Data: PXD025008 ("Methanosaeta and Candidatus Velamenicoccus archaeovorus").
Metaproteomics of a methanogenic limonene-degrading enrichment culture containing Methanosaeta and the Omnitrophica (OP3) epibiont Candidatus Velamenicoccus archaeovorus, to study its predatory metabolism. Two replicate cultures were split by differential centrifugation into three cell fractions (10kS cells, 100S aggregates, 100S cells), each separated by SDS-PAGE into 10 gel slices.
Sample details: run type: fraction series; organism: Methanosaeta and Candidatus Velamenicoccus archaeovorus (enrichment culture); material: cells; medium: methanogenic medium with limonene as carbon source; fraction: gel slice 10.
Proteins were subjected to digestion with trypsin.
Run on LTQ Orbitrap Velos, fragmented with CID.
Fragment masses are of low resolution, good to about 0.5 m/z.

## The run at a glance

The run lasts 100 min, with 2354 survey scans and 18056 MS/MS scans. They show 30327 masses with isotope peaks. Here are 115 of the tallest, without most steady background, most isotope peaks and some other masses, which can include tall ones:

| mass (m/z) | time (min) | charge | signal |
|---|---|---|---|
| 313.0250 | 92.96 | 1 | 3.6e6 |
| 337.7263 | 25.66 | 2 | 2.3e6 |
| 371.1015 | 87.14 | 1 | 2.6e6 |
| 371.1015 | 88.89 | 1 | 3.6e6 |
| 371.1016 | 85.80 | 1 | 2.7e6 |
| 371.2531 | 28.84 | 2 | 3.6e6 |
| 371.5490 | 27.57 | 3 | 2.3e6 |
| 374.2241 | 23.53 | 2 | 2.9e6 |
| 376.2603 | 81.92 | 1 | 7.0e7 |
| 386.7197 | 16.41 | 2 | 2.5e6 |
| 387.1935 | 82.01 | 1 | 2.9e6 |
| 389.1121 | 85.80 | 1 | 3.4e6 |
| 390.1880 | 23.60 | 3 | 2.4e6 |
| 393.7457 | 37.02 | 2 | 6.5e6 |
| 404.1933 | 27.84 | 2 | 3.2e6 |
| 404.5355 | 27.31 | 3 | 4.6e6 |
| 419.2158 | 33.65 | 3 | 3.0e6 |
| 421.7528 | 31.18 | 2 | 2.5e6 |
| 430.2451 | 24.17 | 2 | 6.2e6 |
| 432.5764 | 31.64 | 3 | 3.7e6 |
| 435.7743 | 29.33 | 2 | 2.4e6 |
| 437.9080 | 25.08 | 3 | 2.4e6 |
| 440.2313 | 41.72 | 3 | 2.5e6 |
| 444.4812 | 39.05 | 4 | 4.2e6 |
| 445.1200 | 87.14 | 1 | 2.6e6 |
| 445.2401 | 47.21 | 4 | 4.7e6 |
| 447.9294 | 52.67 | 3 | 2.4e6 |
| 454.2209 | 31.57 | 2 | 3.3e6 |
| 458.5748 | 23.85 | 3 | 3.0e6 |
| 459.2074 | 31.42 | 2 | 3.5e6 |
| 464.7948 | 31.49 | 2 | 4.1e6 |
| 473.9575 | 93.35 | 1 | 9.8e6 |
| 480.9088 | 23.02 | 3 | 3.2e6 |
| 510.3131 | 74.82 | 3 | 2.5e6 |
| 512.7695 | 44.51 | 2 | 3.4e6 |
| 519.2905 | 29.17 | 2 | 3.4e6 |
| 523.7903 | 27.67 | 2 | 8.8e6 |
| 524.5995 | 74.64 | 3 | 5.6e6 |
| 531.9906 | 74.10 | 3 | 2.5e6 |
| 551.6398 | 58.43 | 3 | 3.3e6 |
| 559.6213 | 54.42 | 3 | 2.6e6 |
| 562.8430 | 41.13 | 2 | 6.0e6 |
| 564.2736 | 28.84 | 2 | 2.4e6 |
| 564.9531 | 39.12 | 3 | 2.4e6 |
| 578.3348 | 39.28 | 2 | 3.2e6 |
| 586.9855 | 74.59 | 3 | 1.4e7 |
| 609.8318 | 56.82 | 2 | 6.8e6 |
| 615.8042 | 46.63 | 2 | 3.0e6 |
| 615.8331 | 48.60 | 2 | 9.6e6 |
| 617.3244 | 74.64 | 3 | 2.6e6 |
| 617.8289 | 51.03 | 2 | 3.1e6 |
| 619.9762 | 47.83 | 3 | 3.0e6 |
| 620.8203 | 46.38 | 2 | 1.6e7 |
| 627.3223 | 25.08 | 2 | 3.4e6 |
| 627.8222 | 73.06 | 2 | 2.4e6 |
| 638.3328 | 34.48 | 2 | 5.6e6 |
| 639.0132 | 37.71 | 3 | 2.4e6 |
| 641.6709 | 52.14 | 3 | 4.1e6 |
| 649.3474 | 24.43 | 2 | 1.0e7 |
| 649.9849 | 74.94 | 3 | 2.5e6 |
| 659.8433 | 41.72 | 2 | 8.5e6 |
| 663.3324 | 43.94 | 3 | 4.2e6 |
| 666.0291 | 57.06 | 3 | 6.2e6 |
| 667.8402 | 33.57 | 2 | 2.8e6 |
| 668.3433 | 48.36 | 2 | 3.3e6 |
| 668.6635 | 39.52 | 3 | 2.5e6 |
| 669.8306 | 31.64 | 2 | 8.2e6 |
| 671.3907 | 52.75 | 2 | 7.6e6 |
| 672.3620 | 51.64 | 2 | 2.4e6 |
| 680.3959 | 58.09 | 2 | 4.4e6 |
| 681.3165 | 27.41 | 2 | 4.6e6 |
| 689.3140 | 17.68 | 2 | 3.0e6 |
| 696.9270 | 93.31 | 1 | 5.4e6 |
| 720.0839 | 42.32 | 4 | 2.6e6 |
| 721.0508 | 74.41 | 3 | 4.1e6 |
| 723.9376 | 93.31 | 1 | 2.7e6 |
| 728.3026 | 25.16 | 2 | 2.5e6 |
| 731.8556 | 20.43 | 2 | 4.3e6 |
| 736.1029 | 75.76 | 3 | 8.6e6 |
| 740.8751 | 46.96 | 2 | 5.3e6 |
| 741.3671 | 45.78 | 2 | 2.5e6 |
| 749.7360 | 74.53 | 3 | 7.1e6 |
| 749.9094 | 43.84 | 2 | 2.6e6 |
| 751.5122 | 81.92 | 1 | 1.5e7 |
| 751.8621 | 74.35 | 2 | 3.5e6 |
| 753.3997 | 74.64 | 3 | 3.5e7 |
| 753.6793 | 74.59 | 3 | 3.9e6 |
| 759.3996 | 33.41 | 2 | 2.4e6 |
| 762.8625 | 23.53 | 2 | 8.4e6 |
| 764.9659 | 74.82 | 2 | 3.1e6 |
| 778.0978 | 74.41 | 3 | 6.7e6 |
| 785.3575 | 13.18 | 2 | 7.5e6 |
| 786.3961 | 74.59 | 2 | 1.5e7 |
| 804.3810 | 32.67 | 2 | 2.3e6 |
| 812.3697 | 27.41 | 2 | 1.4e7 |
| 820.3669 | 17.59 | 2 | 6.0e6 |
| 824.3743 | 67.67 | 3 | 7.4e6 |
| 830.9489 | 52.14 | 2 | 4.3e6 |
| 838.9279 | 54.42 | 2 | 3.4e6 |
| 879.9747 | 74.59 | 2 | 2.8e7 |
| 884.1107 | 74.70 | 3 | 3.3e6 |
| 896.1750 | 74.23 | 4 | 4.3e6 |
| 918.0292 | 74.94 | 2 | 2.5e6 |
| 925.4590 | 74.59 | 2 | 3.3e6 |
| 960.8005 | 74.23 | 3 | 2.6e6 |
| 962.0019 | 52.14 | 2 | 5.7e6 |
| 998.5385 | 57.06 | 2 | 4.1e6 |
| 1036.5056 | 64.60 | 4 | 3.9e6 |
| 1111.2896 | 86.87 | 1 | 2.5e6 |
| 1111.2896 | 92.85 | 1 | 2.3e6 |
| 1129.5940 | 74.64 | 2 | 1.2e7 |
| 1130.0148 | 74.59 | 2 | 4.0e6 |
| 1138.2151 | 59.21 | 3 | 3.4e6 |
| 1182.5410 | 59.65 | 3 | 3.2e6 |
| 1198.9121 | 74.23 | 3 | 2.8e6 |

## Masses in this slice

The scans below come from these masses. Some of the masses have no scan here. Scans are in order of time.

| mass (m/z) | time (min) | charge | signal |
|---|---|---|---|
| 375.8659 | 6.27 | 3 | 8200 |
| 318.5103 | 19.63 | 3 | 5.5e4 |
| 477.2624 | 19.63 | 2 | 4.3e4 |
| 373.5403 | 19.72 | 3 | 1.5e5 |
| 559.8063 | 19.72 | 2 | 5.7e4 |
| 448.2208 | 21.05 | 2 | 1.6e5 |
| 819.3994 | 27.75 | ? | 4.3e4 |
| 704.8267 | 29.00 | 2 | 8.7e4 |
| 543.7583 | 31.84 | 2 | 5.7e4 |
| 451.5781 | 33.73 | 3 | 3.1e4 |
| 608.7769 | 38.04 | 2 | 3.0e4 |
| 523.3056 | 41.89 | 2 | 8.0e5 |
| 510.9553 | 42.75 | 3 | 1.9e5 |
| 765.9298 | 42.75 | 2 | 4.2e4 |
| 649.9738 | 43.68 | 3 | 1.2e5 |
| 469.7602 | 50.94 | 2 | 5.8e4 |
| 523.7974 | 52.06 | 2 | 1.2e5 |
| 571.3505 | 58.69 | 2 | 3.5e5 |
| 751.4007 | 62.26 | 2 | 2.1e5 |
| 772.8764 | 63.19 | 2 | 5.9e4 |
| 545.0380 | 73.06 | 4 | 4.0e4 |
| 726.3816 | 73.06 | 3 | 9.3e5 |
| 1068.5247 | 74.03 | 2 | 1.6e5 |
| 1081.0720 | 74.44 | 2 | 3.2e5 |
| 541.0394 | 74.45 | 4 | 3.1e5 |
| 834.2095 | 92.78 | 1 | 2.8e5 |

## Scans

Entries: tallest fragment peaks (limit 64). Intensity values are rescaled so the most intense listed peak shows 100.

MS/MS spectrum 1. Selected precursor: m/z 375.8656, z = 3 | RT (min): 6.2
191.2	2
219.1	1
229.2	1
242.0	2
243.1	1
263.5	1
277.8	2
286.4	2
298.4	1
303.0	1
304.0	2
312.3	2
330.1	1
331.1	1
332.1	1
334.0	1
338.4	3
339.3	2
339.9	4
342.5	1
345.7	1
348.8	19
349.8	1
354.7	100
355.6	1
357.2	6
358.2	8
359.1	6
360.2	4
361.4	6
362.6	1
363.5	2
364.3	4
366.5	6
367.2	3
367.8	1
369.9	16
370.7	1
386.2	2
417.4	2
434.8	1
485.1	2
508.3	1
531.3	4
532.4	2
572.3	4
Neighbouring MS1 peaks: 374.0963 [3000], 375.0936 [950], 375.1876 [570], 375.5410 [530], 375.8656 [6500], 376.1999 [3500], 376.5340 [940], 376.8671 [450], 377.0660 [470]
Ion assignments: 572.3 -> y4 | 386.2 -> b3 +TRK | 358.2 -> a3 | 369.9 -> prec-18(3+)
Assignment: TRKPASM[Oxidation]YR [likely, 70%]

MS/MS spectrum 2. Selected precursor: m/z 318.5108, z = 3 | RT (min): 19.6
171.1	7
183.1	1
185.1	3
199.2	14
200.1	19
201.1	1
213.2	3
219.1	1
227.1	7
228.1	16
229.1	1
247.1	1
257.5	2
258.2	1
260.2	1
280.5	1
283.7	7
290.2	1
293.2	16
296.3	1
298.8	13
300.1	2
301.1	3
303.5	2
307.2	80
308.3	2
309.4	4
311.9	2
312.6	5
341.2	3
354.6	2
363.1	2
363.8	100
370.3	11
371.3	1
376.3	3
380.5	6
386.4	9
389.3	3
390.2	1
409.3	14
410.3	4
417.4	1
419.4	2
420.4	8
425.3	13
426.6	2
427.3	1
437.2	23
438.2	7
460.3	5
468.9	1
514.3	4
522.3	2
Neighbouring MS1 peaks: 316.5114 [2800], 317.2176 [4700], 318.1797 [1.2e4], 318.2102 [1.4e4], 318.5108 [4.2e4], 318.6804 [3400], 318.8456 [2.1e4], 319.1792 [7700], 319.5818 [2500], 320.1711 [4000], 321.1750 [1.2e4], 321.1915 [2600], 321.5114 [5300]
Ion assignments: 514.3 -> y4 | 307.2 -> y5(2+) +V | 363.8 -> y6(2+) +L | 420.4 -> y7(2+) +L | 228.1 -> b2 +NL | 341.2 -> b3 +L | 409.3 -> y3-18 | 200.1 -> a2
Assignment: NLLVSDHR [confident, 99%]

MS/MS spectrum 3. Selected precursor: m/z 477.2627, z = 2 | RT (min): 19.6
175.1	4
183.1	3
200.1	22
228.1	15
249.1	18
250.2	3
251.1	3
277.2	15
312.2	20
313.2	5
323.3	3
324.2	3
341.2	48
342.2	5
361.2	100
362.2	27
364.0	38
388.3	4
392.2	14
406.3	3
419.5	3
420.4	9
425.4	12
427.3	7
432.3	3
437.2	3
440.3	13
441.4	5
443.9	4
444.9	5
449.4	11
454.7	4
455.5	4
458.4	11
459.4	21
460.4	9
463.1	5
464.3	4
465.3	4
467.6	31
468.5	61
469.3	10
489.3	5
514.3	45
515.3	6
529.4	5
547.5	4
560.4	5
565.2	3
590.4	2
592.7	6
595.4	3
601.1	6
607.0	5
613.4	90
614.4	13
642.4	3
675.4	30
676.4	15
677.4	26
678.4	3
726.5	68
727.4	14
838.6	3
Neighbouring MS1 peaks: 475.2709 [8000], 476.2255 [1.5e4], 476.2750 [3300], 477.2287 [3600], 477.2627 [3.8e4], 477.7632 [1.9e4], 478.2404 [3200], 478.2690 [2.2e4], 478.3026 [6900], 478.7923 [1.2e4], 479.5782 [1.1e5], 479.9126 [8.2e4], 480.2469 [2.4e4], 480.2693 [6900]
Same neutral mass as scan 2, in a different charge state and at about the same time. The peaks in common include that scan's b2, b3, y4, y6(2+) and y7(2+).
Ion assignments: 175.1 -> y1 +R | 312.2 -> y2 +H | 427.3 -> y3 +D | 514.3 -> y4 +S | 613.4 -> y5 +V | 726.5 -> y6 +L | 364.0 -> y6(2+) | 420.4 -> y7(2+) +L | 228.1 -> b2 +NL | 341.2 -> b3 +L | 440.3 -> b4 +V | 642.4 -> b6 +SD | 595.4 -> y5-18 | 323.3 -> b3-18 | 324.2 -> b3-17 | 200.1 -> a2 | 468.5 -> prec-18(2+) | 441.4 -> b4 M+1 | 515.3 -> y4 M+1 | 614.4 -> y5 M+1 | 727.4 -> y6 M+1
Assignment: NLLVSDHR [confident, 99%]

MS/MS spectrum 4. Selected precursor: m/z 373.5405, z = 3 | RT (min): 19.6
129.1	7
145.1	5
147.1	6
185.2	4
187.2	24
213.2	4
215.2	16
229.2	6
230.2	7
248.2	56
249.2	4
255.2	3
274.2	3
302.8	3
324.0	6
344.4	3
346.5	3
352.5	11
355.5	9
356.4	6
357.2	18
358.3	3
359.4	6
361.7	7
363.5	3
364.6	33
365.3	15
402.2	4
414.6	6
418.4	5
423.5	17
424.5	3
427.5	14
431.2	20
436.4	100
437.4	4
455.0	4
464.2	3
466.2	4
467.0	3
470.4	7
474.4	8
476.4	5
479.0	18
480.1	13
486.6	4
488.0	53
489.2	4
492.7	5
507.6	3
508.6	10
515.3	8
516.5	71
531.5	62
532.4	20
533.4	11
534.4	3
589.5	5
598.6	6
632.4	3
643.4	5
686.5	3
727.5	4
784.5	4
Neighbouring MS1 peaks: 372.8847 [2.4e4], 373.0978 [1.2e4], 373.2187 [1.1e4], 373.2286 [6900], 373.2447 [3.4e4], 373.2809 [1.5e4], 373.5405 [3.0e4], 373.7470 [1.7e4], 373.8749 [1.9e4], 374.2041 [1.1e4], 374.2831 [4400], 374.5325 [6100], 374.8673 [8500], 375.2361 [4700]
Ion assignments: 147.1 -> y1 +K | 248.2 -> y2 +T | 476.4 -> y4 +LD | 302.8 -> y5(2+) +K | 359.4 -> y6(2+) +L | 423.5 -> y7(2+) +Q | 488.0 -> y8(2+) +E | 516.5 -> y9(2+) +G | 145.1 -> b2 +SG | 274.2 -> b3 +E | 402.2 -> b4 +Q | 515.3 -> b5 +L | 643.4 -> b6 +K | 436.4 -> b8(2+) +LD | 479.0 -> y8-18(2+) | 427.5 -> b8-18(2+)
Assignment: SGEQLKLDTK [confident, 99%]

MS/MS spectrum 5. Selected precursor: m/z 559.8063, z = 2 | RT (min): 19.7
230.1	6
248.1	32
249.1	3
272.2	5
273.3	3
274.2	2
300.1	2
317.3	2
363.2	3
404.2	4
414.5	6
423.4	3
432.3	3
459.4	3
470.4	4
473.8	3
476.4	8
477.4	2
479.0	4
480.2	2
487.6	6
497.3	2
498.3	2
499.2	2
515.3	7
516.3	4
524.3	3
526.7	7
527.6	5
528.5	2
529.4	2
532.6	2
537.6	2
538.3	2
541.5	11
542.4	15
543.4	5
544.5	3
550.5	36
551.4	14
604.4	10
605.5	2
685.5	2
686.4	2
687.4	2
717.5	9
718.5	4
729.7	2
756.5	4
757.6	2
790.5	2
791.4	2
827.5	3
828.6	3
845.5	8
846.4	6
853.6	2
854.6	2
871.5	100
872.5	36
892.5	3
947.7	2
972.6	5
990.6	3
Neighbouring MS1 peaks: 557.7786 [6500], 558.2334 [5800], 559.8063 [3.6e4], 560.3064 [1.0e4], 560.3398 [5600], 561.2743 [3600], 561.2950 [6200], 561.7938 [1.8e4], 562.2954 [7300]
The same neutral mass as scan 4, in a different charge state and at about the same time. Shared peaks include that scan's b5, y2 and y4.
Ion assignments: 248.1 -> y2 +TK | 363.2 -> y3 +D | 476.4 -> y4 +L | 604.4 -> y5 +K | 717.5 -> y6 +L | 515.3 -> b5 | 756.5 -> b7 +KL | 871.5 -> b8 +D | 972.6 -> b9 +T | 827.5 -> y7-18 | 497.3 -> b5-18 | 853.6 -> b8-18 | 550.5 -> prec-18(2+) | 477.4 -> y4 M+1 | 605.5 -> y5 M+1 | 718.5 -> y6 M+1 | 757.6 -> b7 M+1 | 872.5 -> b8 M+1
Assignment: SGEQLKLDTK [confident, 99%]

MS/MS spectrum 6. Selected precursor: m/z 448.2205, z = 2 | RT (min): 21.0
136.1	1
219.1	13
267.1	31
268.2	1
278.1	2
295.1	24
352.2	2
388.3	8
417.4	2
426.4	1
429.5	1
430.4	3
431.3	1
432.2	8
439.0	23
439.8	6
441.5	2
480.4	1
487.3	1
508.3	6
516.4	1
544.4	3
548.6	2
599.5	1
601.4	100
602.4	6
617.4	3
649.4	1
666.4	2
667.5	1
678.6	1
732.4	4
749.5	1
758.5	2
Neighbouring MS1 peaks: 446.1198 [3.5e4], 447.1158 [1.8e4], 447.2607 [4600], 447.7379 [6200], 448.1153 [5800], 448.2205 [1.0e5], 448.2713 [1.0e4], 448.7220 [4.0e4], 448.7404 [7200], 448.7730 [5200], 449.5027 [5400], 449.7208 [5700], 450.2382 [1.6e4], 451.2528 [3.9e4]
Ion assignments: 388.3 -> y4 | 544.4 -> y6 +GV | 601.4 -> y7 +G | 732.4 -> y8 +M | 295.1 -> b2 +YM | 508.3 -> b5 +GGV | 278.1 -> b2-17 | 267.1 -> a2 | 439.0 -> prec-18(2+) | 602.4 -> y7 M+1
Assignment: YMGGVPGSK [confident, 99%]

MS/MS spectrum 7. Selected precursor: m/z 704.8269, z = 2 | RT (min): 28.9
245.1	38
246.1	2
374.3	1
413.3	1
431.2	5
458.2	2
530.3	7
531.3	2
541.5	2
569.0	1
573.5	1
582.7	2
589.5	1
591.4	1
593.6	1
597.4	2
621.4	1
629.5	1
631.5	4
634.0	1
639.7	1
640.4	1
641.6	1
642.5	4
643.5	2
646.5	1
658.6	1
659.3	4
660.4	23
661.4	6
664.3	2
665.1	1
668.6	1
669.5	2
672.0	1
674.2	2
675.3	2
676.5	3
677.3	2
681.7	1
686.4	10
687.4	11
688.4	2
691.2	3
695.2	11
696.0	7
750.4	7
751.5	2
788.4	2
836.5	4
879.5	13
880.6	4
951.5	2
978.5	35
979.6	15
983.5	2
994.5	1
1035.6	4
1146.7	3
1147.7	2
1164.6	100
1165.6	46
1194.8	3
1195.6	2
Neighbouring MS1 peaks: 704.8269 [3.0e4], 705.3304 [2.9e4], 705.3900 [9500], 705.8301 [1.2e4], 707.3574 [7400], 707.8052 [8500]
Ion assignments: 245.1 -> y2 +PE | 431.2 -> y4 +GE | 530.3 -> y5 +V | 659.3 -> y6 +E | 788.4 -> y7 +E | 750.4 -> b6 | 879.5 -> b7 +E | 978.5 -> b8 +V | 1035.6 -> b9 +G | 1164.6 -> b10 +E | 1146.7 -> b10-18 | 531.3 -> y5 M+1 | 751.5 -> b6 M+1 | 880.6 -> b7 M+1 | 979.6 -> b8 M+1 | 1147.7 -> b10-18 M+1 | 1165.6 -> b10 M+1
Assignment: ITDKYEEVGEPE [confident, 99%]

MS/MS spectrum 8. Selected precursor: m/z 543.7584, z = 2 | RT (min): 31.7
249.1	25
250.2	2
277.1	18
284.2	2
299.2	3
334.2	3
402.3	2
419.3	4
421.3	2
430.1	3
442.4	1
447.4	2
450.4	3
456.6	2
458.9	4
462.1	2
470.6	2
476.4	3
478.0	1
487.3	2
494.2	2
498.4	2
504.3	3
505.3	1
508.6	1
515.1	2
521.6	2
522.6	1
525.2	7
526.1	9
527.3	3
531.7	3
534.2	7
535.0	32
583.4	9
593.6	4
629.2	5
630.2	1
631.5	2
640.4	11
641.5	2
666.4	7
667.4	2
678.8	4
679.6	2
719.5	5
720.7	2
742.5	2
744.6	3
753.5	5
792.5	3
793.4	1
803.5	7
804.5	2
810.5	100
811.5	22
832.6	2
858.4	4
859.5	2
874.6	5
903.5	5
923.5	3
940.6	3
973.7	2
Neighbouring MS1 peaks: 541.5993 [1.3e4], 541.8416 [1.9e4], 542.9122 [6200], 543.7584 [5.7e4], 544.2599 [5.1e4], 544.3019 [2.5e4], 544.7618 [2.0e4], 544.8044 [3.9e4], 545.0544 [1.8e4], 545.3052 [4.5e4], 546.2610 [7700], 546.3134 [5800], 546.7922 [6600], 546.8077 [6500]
Ion assignments: 666.4 -> y6 | 753.5 -> y7 +S | 810.5 -> y8 +G | 923.5 -> y9 +L | 277.1 -> b2 +YL | 334.2 -> b3 +G | 421.3 -> b4 +S | 811.5 -> b8 | 940.6 -> b9 +E | 476.4 -> y4-18 | 792.5 -> y8-18 | 249.1 -> a2 | 535.0 -> prec-18(2+) | 667.4 -> y6 M+1
Assignment: YLGSGDAFEK [confident, 99%]

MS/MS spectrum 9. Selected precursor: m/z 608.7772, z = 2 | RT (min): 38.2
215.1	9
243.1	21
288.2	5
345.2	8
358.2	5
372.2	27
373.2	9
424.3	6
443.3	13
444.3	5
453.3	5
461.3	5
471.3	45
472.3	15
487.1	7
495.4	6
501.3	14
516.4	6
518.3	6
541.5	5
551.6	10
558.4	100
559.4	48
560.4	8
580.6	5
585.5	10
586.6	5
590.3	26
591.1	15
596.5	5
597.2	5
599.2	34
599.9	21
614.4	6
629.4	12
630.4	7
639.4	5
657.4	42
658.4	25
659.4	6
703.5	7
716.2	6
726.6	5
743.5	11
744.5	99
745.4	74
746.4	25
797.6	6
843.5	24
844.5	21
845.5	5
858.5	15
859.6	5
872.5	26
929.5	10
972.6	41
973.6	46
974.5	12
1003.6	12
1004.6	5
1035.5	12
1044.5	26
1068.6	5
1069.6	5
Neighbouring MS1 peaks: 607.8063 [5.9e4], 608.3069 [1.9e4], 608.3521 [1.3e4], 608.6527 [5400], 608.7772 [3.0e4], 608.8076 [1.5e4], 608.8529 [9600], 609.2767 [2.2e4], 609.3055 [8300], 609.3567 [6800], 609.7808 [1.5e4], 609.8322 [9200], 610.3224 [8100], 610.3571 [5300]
Ion assignments: 345.2 -> y2 +YY | 501.3 -> y3 +R | 614.4 -> y4 +L | 743.5 -> y5 +E | 372.2 -> y5(2+) | 858.5 -> y6 +D | 929.5 -> y7 +A | 1044.5 -> y8 +D | 558.4 -> y9(2+) +A | 288.2 -> b3 +TAD | 716.2 -> b7 | 872.5 -> b8 +R | 1035.5 -> b9 +Y | 596.5 -> y4-18 | 859.6 -> y6 M+1
Assignment: TADADELRYY [confident, 99%]

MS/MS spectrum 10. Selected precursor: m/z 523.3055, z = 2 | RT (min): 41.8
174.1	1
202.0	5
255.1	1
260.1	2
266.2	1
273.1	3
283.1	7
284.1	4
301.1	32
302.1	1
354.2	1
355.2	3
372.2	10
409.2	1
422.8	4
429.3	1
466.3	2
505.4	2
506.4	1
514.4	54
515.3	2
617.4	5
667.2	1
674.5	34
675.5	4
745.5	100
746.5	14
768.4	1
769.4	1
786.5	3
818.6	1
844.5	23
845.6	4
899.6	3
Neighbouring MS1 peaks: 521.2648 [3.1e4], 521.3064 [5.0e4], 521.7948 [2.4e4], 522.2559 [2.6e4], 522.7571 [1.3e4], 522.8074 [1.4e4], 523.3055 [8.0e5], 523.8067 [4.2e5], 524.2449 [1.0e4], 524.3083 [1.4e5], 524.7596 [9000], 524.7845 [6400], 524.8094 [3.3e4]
Ion assignments: 617.4 -> y5 | 674.5 -> y6 +G | 745.5 -> y7 +A | 844.5 -> y8 +V | 422.8 -> y8(2+) | 466.3 -> y9(2+) +S | 202.0 -> b2 +NS | 301.1 -> b3 +V | 372.2 -> b4 +A | 786.5 -> b8 | 899.6 -> b9 +I | 283.1 -> b3-18 | 355.2 -> b4-17 | 768.4 -> b8-18 | 174.1 -> a2 | 273.1 -> a3 | 514.4 -> prec-18(2+) | 675.5 -> y6 M+1 | 746.5 -> y7 M+1 | 845.6 -> y8 M+1
Assignment: NSVAGPFIIK [confident, 99%]

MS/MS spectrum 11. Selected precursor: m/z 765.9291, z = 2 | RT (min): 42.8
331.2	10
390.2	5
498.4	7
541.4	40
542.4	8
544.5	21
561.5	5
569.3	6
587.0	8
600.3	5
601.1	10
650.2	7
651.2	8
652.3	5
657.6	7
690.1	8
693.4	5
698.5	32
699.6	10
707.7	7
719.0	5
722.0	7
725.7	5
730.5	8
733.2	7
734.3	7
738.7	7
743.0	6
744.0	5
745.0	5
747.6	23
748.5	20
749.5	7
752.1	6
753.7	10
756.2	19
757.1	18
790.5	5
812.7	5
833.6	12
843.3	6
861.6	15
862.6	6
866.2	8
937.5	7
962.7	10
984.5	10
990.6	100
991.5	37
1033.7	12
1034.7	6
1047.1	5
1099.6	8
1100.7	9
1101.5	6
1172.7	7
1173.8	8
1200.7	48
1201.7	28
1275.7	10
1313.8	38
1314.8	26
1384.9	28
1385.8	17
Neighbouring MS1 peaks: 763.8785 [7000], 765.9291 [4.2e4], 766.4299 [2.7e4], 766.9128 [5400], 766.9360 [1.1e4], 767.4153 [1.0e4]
Ion assignments: 331.2 -> y3 +LAK | 541.4 -> y5 +PI | 833.6 -> y7 +YE | 962.7 -> y8 +E | 1033.7 -> y9 +A | 1275.7 -> y11 +LE | 498.4 -> b4 | 569.3 -> b5 +A | 698.5 -> b6 +E | 861.6 -> b7 +Y | 990.6 -> b8 +E | 544.5 -> b9(2+) +P | 1200.7 -> b10 +I | 601.1 -> b10(2+) | 1313.8 -> b11 +L | 1384.9 -> b12 +A | 1172.7 -> a10 | 542.4 -> y5 M+1 | 699.6 -> b6 M+1 | 862.6 -> b7 M+1 | 991.5 -> b8 M+1 | 1034.7 -> y9 M+1 | 1201.7 -> b10 M+1 | 1314.8 -> b11 M+1 | 1385.8 -> b12 M+1
Assignment: VRLEAEYEPILAK [confident, 99%]

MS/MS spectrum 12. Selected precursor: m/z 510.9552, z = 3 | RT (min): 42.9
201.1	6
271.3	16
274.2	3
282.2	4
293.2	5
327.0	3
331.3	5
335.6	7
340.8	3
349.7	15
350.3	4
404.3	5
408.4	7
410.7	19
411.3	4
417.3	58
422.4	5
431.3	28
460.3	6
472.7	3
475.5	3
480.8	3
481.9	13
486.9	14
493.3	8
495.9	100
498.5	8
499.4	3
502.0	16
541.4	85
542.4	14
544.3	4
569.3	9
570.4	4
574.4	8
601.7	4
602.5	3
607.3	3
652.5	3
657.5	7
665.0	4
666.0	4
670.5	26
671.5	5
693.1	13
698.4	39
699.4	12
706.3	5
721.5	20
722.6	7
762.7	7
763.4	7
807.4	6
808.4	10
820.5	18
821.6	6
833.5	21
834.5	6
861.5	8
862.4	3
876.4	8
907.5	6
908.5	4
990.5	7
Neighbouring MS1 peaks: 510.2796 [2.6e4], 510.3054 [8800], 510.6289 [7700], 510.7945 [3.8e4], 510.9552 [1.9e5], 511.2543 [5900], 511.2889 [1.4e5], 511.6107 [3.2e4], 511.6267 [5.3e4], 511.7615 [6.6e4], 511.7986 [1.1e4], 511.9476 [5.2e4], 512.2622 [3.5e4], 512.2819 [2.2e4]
Same neutral mass as scan 11, in a different charge state and at about the same time. The peaks in common include that scan's b5, b6, b7, b8, b9(2+), y3, y5 and y7.
Ion assignments: 331.3 -> y3 +LAK | 541.4 -> y5 +PI | 271.3 -> y5(2+) | 670.5 -> y6 +E | 833.5 -> y7 +Y | 417.3 -> y7(2+) | 481.9 -> y8(2+) +E | 498.5 -> b4 | 569.3 -> b5 +A | 698.4 -> b6 +E | 349.7 -> b6(2+) | 861.5 -> b7 +Y | 431.3 -> b7(2+) | 990.5 -> b8 +E | 495.9 -> b8(2+) | 544.3 -> b9(2+) +P | 657.5 -> b11(2+) +IL | 693.1 -> b12(2+) +A | 652.5 -> y6-18 | 486.9 -> b8-18(2+) | 499.4 -> b4 M+1 | 542.4 -> y5 M+1 | 570.4 -> b5 M+1 | 671.5 -> y6 M+1 | 699.4 -> b6 M+1 | 834.5 -> y7 M+1 | 862.4 -> b7 M+1
Assignment: VRLEAEYEPILAK [confident, 99%]

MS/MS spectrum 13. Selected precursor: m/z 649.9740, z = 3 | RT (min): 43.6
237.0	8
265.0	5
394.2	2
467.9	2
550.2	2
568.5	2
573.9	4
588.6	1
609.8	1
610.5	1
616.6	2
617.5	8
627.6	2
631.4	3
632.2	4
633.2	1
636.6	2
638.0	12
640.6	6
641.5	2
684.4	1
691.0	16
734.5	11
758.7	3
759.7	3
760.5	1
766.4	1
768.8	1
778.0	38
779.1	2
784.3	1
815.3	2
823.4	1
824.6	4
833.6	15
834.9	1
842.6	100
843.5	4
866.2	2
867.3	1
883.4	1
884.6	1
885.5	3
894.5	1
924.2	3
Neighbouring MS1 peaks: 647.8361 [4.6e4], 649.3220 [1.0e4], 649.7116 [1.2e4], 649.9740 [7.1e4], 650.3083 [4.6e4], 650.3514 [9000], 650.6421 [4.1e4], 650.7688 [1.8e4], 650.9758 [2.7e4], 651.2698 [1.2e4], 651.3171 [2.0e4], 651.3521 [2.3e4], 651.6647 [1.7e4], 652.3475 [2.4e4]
Ion assignments: 573.9 -> y9(2+) | 617.5 -> y10(2+) +S | 691.0 -> y11(2+) +F | 734.5 -> y12(2+) +S | 778.0 -> y13(2+) +S | 842.6 -> y14(2+) +E | 924.2 -> y15(2+) +Y | 616.6 -> y15(3+) | 265.0 -> b2 +TY | 394.2 -> b3 +E | 833.6 -> y14-18(2+) | 237.0 -> a2
Assignment: TYESSFSPDFEQNKLR [confident, 99%]

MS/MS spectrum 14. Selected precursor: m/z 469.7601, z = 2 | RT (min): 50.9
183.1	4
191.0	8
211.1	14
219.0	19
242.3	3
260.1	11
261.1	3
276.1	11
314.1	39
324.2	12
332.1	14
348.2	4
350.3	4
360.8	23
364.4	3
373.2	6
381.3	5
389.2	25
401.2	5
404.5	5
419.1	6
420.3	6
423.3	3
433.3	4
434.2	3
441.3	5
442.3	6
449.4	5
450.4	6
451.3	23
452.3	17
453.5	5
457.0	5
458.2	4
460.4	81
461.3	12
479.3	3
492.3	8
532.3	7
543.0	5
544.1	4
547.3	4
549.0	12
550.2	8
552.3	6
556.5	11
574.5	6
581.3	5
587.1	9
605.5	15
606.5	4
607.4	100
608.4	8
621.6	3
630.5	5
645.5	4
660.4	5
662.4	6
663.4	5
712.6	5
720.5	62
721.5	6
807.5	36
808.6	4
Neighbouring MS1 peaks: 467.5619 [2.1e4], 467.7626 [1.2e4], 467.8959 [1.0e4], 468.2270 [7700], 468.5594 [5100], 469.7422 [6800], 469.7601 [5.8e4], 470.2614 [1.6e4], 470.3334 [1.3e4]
Ion assignments: 276.1 -> y2 +TR | 389.2 -> y3 +I | 460.4 -> y4 +A | 607.4 -> y5 +F | 720.5 -> y6 +I | 360.8 -> y6(2+) | 807.5 -> y7 +S | 219.0 -> b2 +MS | 332.1 -> b3 +I | 479.3 -> b4 +F | 442.3 -> y4-18 | 314.1 -> b3-18 | 532.3 -> b5-18 | 645.5 -> b6-18 | 191.0 -> a2 | 451.3 -> a4 | 608.4 -> y5 M+1 | 721.5 -> y6 M+1 | 808.6 -> y7 M+1
Assignment: MSIFAITR [confident, 99%]

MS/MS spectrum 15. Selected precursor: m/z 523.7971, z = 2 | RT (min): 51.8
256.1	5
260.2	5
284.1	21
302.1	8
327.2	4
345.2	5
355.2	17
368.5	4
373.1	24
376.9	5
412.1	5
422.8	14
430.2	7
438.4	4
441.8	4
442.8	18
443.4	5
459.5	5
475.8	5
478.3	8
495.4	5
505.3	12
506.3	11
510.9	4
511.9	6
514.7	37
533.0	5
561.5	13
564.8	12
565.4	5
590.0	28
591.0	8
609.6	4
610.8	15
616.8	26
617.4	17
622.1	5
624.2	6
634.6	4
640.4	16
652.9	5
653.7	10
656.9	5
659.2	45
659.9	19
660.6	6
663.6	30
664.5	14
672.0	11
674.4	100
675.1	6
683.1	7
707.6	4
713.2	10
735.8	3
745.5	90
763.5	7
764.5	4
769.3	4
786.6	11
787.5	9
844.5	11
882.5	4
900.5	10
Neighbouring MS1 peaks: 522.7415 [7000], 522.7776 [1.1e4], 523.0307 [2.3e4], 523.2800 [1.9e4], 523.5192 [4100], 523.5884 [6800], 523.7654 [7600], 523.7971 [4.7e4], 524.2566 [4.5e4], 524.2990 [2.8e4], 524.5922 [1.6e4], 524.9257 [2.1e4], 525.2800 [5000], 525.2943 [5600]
Against scan 10, the neutral mass is about 0.98 Da heavier. The peaks in common include scan 10's y5, y6, y7, y8 and y8(2+).
Ion assignments: 260.2 -> y2 +IK | 617.4 -> y5 +PFI | 674.4 -> y6 +G | 745.5 -> y7 +A | 844.5 -> y8 +V | 422.8 -> y8(2+) | 302.1 -> b3 +N[Deamidated]SV | 373.1 -> b4 +A | 430.2 -> b5 +G | 787.5 -> b8 +PFI | 900.5 -> b9 +I | 284.1 -> b3-18 | 355.2 -> b4-18 | 412.1 -> b5-18 | 769.3 -> b8-18 | 882.5 -> b9-18 | 345.2 -> a4 | 514.7 -> prec-18(2+)
Assignment: N[Deamidated]SVAGPFIIK [confident, 99%]

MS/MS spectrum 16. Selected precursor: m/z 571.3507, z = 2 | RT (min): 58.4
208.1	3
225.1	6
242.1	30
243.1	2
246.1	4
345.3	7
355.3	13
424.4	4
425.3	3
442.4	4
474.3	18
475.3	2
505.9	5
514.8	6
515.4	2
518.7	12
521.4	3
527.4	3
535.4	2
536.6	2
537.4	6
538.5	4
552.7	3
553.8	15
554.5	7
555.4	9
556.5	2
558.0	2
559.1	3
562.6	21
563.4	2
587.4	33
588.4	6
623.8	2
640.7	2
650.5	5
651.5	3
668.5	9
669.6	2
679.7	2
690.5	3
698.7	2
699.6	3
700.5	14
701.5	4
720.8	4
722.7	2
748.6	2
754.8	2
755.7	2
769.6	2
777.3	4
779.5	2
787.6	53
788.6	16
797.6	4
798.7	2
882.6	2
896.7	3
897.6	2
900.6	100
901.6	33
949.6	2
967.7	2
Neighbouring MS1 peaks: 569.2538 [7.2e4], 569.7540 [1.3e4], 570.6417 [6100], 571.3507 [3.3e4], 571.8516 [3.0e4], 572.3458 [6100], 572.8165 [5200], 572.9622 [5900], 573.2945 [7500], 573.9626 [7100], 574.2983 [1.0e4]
Ion assignments: 246.1 -> y2 +AR | 345.3 -> y3 +V | 474.3 -> y4 +E | 587.4 -> y5 +L | 700.5 -> y6 +L | 787.6 -> y7 +S | 900.6 -> y8 +L | 242.1 -> b2 +LQ | 355.3 -> b3 +L | 442.4 -> b4 +S | 555.4 -> b5 +L | 668.5 -> b6 +L | 797.6 -> b7 +E | 896.7 -> b8 +V | 967.7 -> b9 +A | 882.6 -> y8-18 | 424.4 -> b4-18 | 537.4 -> b5-18 | 650.5 -> b6-18 | 779.5 -> b7-18 | 949.6 -> b9-18 | 527.4 -> a5 | 562.6 -> prec-18(2+) | 475.3 -> y4 M+1 | 556.5 -> b5 M+1 | 588.4 -> y5 M+1 | 669.6 -> b6 M+1 | 701.5 -> y6 M+1 | 788.6 -> y7 M+1 | 798.7 -> b7 M+1 | 897.6 -> b8 M+1 | 901.6 -> y8 M+1
Assignment: LQLSLLEVAR [confident, 99%]

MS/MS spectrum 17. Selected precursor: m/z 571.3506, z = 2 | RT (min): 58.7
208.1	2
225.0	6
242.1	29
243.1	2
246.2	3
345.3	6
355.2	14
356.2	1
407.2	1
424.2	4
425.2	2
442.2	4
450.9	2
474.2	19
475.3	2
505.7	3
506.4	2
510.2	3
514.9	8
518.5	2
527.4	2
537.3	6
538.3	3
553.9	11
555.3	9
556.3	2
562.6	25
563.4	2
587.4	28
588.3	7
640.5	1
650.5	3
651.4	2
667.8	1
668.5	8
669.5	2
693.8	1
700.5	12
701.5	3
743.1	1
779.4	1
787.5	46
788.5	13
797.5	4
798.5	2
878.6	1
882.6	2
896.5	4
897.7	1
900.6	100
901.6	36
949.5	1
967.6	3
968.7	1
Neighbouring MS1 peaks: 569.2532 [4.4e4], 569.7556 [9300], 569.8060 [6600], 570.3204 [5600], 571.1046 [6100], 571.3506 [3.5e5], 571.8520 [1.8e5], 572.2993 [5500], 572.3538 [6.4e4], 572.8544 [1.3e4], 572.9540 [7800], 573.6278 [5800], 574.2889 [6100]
The same precursor as scan 16 and at about the same time. The peaks in common include that scan's b9, y2, y3, y4, y5, y6, y7 and y8.
Ion assignments: 246.2 -> y2 +AR | 345.3 -> y3 +V | 474.2 -> y4 +E | 587.4 -> y5 +L | 700.5 -> y6 +L | 787.5 -> y7 +S | 900.6 -> y8 +L | 514.9 -> y9(2+) +Q | 242.1 -> b2 +LQ | 355.2 -> b3 +L | 442.2 -> b4 +S | 555.3 -> b5 +L | 668.5 -> b6 +L | 797.5 -> b7 +E | 896.5 -> b8 +V | 967.6 -> b9 +A | 225.0 -> b2-17 | 424.2 -> b4-18 | 537.3 -> b5-18 | 650.5 -> b6-18 | 878.6 -> b8-18 | 562.6 -> prec-18(2+) | 356.2 -> b3 M+1 | 475.3 -> y4 M+1 | 556.3 -> b5 M+1 | 588.3 -> y5 M+1 | 669.5 -> b6 M+1 | 701.5 -> y6 M+1 | 788.5 -> y7 M+1 | 798.5 -> b7 M+1 | 897.7 -> b8 M+1 | 901.6 -> y8 M+1 | 968.7 -> b9 M+1
Assignment: LQLSLLEVAR [confident, 99%]

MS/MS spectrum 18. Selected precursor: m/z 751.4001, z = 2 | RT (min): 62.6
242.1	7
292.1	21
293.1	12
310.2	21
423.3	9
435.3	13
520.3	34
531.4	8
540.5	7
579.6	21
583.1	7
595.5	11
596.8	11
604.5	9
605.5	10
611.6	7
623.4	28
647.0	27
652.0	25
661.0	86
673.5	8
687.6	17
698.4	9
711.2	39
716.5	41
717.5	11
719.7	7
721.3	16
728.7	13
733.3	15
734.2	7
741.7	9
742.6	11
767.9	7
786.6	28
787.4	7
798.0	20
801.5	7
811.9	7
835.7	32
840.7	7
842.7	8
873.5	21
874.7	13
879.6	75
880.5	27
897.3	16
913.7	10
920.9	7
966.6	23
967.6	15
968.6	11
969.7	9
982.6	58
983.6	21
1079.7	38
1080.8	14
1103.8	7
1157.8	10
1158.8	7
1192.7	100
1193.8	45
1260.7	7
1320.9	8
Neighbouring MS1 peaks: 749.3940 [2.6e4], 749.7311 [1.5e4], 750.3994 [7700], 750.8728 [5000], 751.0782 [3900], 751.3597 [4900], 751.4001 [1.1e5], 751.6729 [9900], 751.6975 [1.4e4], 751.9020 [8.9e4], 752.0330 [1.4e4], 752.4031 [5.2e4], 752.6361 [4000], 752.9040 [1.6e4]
Ion assignments: 310.2 -> y2 +QY | 423.3 -> y3 +I | 623.4 -> y5 +SL | 786.6 -> y6 +Y | 982.6 -> y8 +PV | 1260.7 -> y10 +DY | 520.3 -> b4 | 716.5 -> b6 +PV | 879.6 -> b7 +Y | 966.6 -> b8 +S | 1079.7 -> b9 +L | 540.5 -> b9(2+) | 1192.7 -> b10 +I | 1320.9 -> b11 +Q | 661.0 -> b11(2+) | 605.5 -> y5-18 | 698.4 -> b6-18 | 742.6 -> prec-18(2+) | 717.5 -> b6 M+1 | 787.4 -> y6 M+1 | 880.5 -> b7 M+1 | 967.6 -> b8 M+1 | 983.6 -> y8 M+1 | 1080.8 -> b9 M+1 | 1193.8 -> b10 M+1
Assignment: LKDYPVYSLIQY [confident, 99%]

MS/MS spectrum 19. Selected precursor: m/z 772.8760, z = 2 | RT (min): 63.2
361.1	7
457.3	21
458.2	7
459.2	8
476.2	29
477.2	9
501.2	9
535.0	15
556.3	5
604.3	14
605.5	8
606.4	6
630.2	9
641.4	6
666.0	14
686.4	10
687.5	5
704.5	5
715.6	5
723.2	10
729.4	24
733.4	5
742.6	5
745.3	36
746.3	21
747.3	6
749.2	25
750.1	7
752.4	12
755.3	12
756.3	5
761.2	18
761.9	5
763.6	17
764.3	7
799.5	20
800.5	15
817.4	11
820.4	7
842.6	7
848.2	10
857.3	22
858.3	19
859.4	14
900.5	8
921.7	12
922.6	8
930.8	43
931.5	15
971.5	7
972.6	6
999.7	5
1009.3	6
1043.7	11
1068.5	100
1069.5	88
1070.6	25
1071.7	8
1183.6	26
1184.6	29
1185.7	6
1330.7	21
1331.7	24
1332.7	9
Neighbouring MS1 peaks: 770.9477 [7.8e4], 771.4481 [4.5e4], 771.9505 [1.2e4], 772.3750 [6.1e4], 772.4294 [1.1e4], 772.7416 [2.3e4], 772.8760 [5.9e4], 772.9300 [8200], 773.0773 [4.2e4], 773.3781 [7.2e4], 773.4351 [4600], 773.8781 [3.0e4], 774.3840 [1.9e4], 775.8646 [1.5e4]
Ion assignments: 501.2 -> y3 +YYR | 630.2 -> y4 +E | 745.3 -> y5 +D | 971.5 -> y7 +II | 1068.5 -> y8 +P | 535.0 -> y8(2+) | 1183.6 -> y9 +D | 1330.7 -> y10 +F | 666.0 -> y10(2+) | 361.1 -> b3 +VNF | 476.2 -> b4 +D | 686.4 -> b6 +PI | 799.5 -> b7 +I | 459.2 -> b4-17 | 556.3 -> b5-17 | 763.6 -> prec-18(2+) | 477.2 -> b4 M+1 | 687.5 -> b6 M+1 | 746.3 -> y5 M+1
Assignment: VNFDPIIDEYYR at M+1 [confident, 99%]

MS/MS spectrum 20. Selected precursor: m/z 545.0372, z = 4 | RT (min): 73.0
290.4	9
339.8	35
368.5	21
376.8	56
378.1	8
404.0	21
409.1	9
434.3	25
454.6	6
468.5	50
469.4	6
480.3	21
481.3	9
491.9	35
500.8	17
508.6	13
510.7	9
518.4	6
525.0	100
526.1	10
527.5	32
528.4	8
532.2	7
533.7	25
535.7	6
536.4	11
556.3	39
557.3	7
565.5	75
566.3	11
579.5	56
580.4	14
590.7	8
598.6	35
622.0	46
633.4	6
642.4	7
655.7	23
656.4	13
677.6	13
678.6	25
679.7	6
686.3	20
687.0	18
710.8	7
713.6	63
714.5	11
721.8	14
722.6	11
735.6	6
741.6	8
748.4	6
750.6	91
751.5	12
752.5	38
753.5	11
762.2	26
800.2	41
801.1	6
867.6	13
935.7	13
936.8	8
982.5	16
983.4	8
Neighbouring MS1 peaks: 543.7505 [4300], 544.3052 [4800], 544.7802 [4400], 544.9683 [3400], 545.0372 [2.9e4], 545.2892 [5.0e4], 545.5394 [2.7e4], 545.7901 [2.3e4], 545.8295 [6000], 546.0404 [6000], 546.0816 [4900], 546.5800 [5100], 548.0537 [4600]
Ion assignments: 409.1 -> y3 +FDK | 556.3 -> y4 +M[Oxidation] | 752.5 -> y6 +PV | 376.8 -> y6(2+) | 867.6 -> y7 +D | 434.3 -> y7(2+) | 982.5 -> y8 +D | 491.9 -> y8(2+) | 565.5 -> y9(2+) +F | 622.0 -> y10(2+) +L | 686.3 -> y11(2+) +E | 721.8 -> y12(2+) +A | 750.6 -> y13(2+) +G | 800.2 -> y14(2+) +V | 480.3 -> b4 | 579.5 -> b5 +V | 290.4 -> b5(2+) | 678.6 -> b6 +V | 339.8 -> b6(2+) | 735.6 -> b7 +G | 368.5 -> b7(2+) | 404.0 -> b8(2+) +A | 935.7 -> b9 +E | 468.5 -> b9(2+) | 525.0 -> b10(2+) +L | 598.6 -> b11(2+) +F | 713.6 -> b13(2+) +DD | 762.2 -> b14(2+) +P | 741.6 -> y13-18(2+) | 481.3 -> b4 M+1 | 557.3 -> y4 M+1 | 580.4 -> b5 M+1 | 679.7 -> b6 M+1 | 753.5 -> y6 M+1 | 936.8 -> b9 M+1 | 983.4 -> y8 M+1
Assignment: RPLLVVGAELFDDPVM[Oxidation]FDK [confident, 99%]

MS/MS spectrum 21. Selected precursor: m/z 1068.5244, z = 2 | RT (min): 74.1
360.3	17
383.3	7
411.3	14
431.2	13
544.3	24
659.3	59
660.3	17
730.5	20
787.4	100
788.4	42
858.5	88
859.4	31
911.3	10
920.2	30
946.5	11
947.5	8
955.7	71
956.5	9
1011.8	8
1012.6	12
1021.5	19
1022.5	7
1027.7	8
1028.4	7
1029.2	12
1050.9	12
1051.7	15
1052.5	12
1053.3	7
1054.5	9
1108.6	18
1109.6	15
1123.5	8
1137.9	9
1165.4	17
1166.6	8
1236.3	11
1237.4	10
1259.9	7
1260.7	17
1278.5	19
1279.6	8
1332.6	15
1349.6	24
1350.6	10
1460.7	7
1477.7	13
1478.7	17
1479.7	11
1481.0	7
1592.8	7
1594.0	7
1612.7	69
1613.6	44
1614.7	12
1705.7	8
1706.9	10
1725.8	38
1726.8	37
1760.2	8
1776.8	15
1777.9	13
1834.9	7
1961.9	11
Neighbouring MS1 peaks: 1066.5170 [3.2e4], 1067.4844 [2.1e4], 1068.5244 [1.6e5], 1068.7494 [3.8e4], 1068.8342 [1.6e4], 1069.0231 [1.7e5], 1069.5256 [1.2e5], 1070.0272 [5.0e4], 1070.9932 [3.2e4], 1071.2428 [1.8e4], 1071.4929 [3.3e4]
Ion assignments: nothing assigned
Assignment: unknown

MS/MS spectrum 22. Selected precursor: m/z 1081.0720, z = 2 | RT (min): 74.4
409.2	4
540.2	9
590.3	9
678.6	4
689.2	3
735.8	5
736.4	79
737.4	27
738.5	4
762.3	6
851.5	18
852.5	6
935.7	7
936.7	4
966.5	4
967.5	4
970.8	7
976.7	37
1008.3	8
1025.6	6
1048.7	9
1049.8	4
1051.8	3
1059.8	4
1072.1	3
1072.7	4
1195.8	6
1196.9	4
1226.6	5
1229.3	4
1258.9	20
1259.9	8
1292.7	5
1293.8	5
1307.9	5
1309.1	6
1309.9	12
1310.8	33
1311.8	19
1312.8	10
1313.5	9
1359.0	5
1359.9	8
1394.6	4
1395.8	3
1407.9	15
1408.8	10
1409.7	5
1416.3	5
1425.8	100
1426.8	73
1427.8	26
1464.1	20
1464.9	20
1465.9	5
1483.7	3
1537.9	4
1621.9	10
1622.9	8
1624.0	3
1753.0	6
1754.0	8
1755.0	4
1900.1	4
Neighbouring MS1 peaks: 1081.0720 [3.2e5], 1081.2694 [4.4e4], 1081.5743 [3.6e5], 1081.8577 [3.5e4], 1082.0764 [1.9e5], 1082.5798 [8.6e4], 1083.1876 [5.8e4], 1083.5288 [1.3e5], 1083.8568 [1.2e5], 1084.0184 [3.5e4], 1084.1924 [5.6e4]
Relative to scan 20, this peptide measures about 15.99 Da lighter. Shared peaks include scan 20's b6, b9 and y3. Shifted by that mass: that scan's y4 to 540.2, y6 to 736.4, y7 to 851.5, y8 to 966.5.
Ion assignments: 409.2 -> y3 +FDK | 540.2 -> y4 +M | 736.4 -> y6 +PV | 851.5 -> y7 +D | 966.5 -> y8 +D | 1226.6 -> y10 +LF | 1483.7 -> y13 +GAE | 678.6 -> b6 | 935.7 -> b9 +GAE | 1048.7 -> b10 +L | 1195.8 -> b11 +F | 1310.8 -> b12 +D | 1425.8 -> b13 +D | 1621.9 -> b15 +PV | 1753.0 -> b16 +M | 1900.1 -> b17 +F | 1293.8 -> b12-17 | 1407.9 -> b13-18 | 737.4 -> y6 M+1 | 852.5 -> y7 M+1 | 936.7 -> b9 M+1 | 1049.8 -> b10 M+1 | 1196.9 -> b11 M+1 | 1311.8 -> b12 M+1 | 1408.8 -> b13-18 M+1 | 1622.9 -> b15 M+1
Assignment: RPLLVVGAELFDDPVMFDK [confident, 99%]

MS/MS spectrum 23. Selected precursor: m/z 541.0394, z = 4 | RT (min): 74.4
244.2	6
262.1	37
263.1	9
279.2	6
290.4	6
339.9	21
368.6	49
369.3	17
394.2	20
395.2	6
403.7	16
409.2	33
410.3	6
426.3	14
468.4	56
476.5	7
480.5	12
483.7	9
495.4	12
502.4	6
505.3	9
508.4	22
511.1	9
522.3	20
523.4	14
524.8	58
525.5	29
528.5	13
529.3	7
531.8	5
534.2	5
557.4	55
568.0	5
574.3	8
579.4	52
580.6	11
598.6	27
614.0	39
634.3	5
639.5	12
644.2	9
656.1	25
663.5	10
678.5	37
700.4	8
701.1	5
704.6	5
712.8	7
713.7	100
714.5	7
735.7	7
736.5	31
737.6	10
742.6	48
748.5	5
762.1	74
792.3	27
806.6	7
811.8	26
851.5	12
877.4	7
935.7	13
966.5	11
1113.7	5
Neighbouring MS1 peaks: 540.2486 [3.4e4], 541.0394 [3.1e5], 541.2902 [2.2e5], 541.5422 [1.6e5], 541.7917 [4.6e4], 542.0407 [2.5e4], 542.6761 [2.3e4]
The same neutral mass as scan 22, in a different charge state and at about the same time. The peaks in common include scan 22's b9, y3, y6, y7 and y8.
Ion assignments: 262.1 -> y2 +DK | 409.2 -> y3 +F | 639.5 -> y5 +VM | 736.5 -> y6 +P | 851.5 -> y7 +D | 426.3 -> y7(2+) | 966.5 -> y8 +D | 483.7 -> y8(2+) | 1113.7 -> y9 +F | 557.4 -> y9(2+) | 614.0 -> y10(2+) +L | 742.6 -> y13(2+) +GAE | 792.3 -> y14(2+) +V | 480.5 -> b4 | 579.4 -> b5 +V | 290.4 -> b5(2+) | 339.9 -> b6(2+) +V | 735.7 -> b7 +G | 806.6 -> b8 +A | 403.7 -> b8(2+) | 935.7 -> b9 +E | 468.4 -> b9(2+) | 524.8 -> b10(2+) +L | 598.6 -> b11(2+) +F | 656.1 -> b12(2+) +D | 762.1 -> b14(2+) +DP | 811.8 -> b15(2+) +V | 244.2 -> y2-18 | 522.3 -> y4-18 | 368.6 -> b7(2+) or y6(2+) | 678.5 -> b6 or y11(2+) | 713.7 -> b13(2+) or y12(2+) | 410.3 -> y3 M+1 | 580.6 -> b5 M+1 | 737.6 -> y6 M+1
Assignment: RPLLVVGAELFDDPVMFDK [confident, 99%]

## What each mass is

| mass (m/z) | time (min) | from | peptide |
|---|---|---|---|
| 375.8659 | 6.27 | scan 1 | TRKPASM[Oxidation]YR (uncertain) |
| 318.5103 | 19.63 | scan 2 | NLLVSDHR |
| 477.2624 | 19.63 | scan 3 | NLLVSDHR |
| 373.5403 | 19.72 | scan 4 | SGEQLKLDTK |
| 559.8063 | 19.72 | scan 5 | SGEQLKLDTK |
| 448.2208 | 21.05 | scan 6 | YMGGVPGSK |
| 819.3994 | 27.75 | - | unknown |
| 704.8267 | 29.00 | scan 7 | ITDKYEEVGEPE |
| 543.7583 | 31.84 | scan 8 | YLGSGDAFEK |
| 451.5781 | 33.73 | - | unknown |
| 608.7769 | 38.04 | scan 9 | TADADELRYY |
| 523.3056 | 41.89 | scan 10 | NSVAGPFIIK |
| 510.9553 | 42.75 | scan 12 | VRLEAEYEPILAK |
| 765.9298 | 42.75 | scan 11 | VRLEAEYEPILAK |
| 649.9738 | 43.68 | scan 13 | TYESSFSPDFEQNKLR |
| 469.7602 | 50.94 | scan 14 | MSIFAITR |
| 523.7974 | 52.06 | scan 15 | N[Deamidated]SVAGPFIIK |
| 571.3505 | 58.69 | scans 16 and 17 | LQLSLLEVAR |
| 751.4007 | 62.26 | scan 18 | LKDYPVYSLIQY |
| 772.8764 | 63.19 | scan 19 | VNFDPIIDEYYR at M+1 |
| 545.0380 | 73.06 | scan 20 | RPLLVVGAELFDDPVM[Oxidation]FDK |
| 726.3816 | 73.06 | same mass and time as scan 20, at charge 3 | RPLLVVGAELFDDPVM[Oxidation]FDK |
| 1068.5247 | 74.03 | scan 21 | unknown |
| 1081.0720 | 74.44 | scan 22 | RPLLVVGAELFDDPVMFDK |
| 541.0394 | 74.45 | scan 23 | RPLLVVGAELFDDPVMFDK |
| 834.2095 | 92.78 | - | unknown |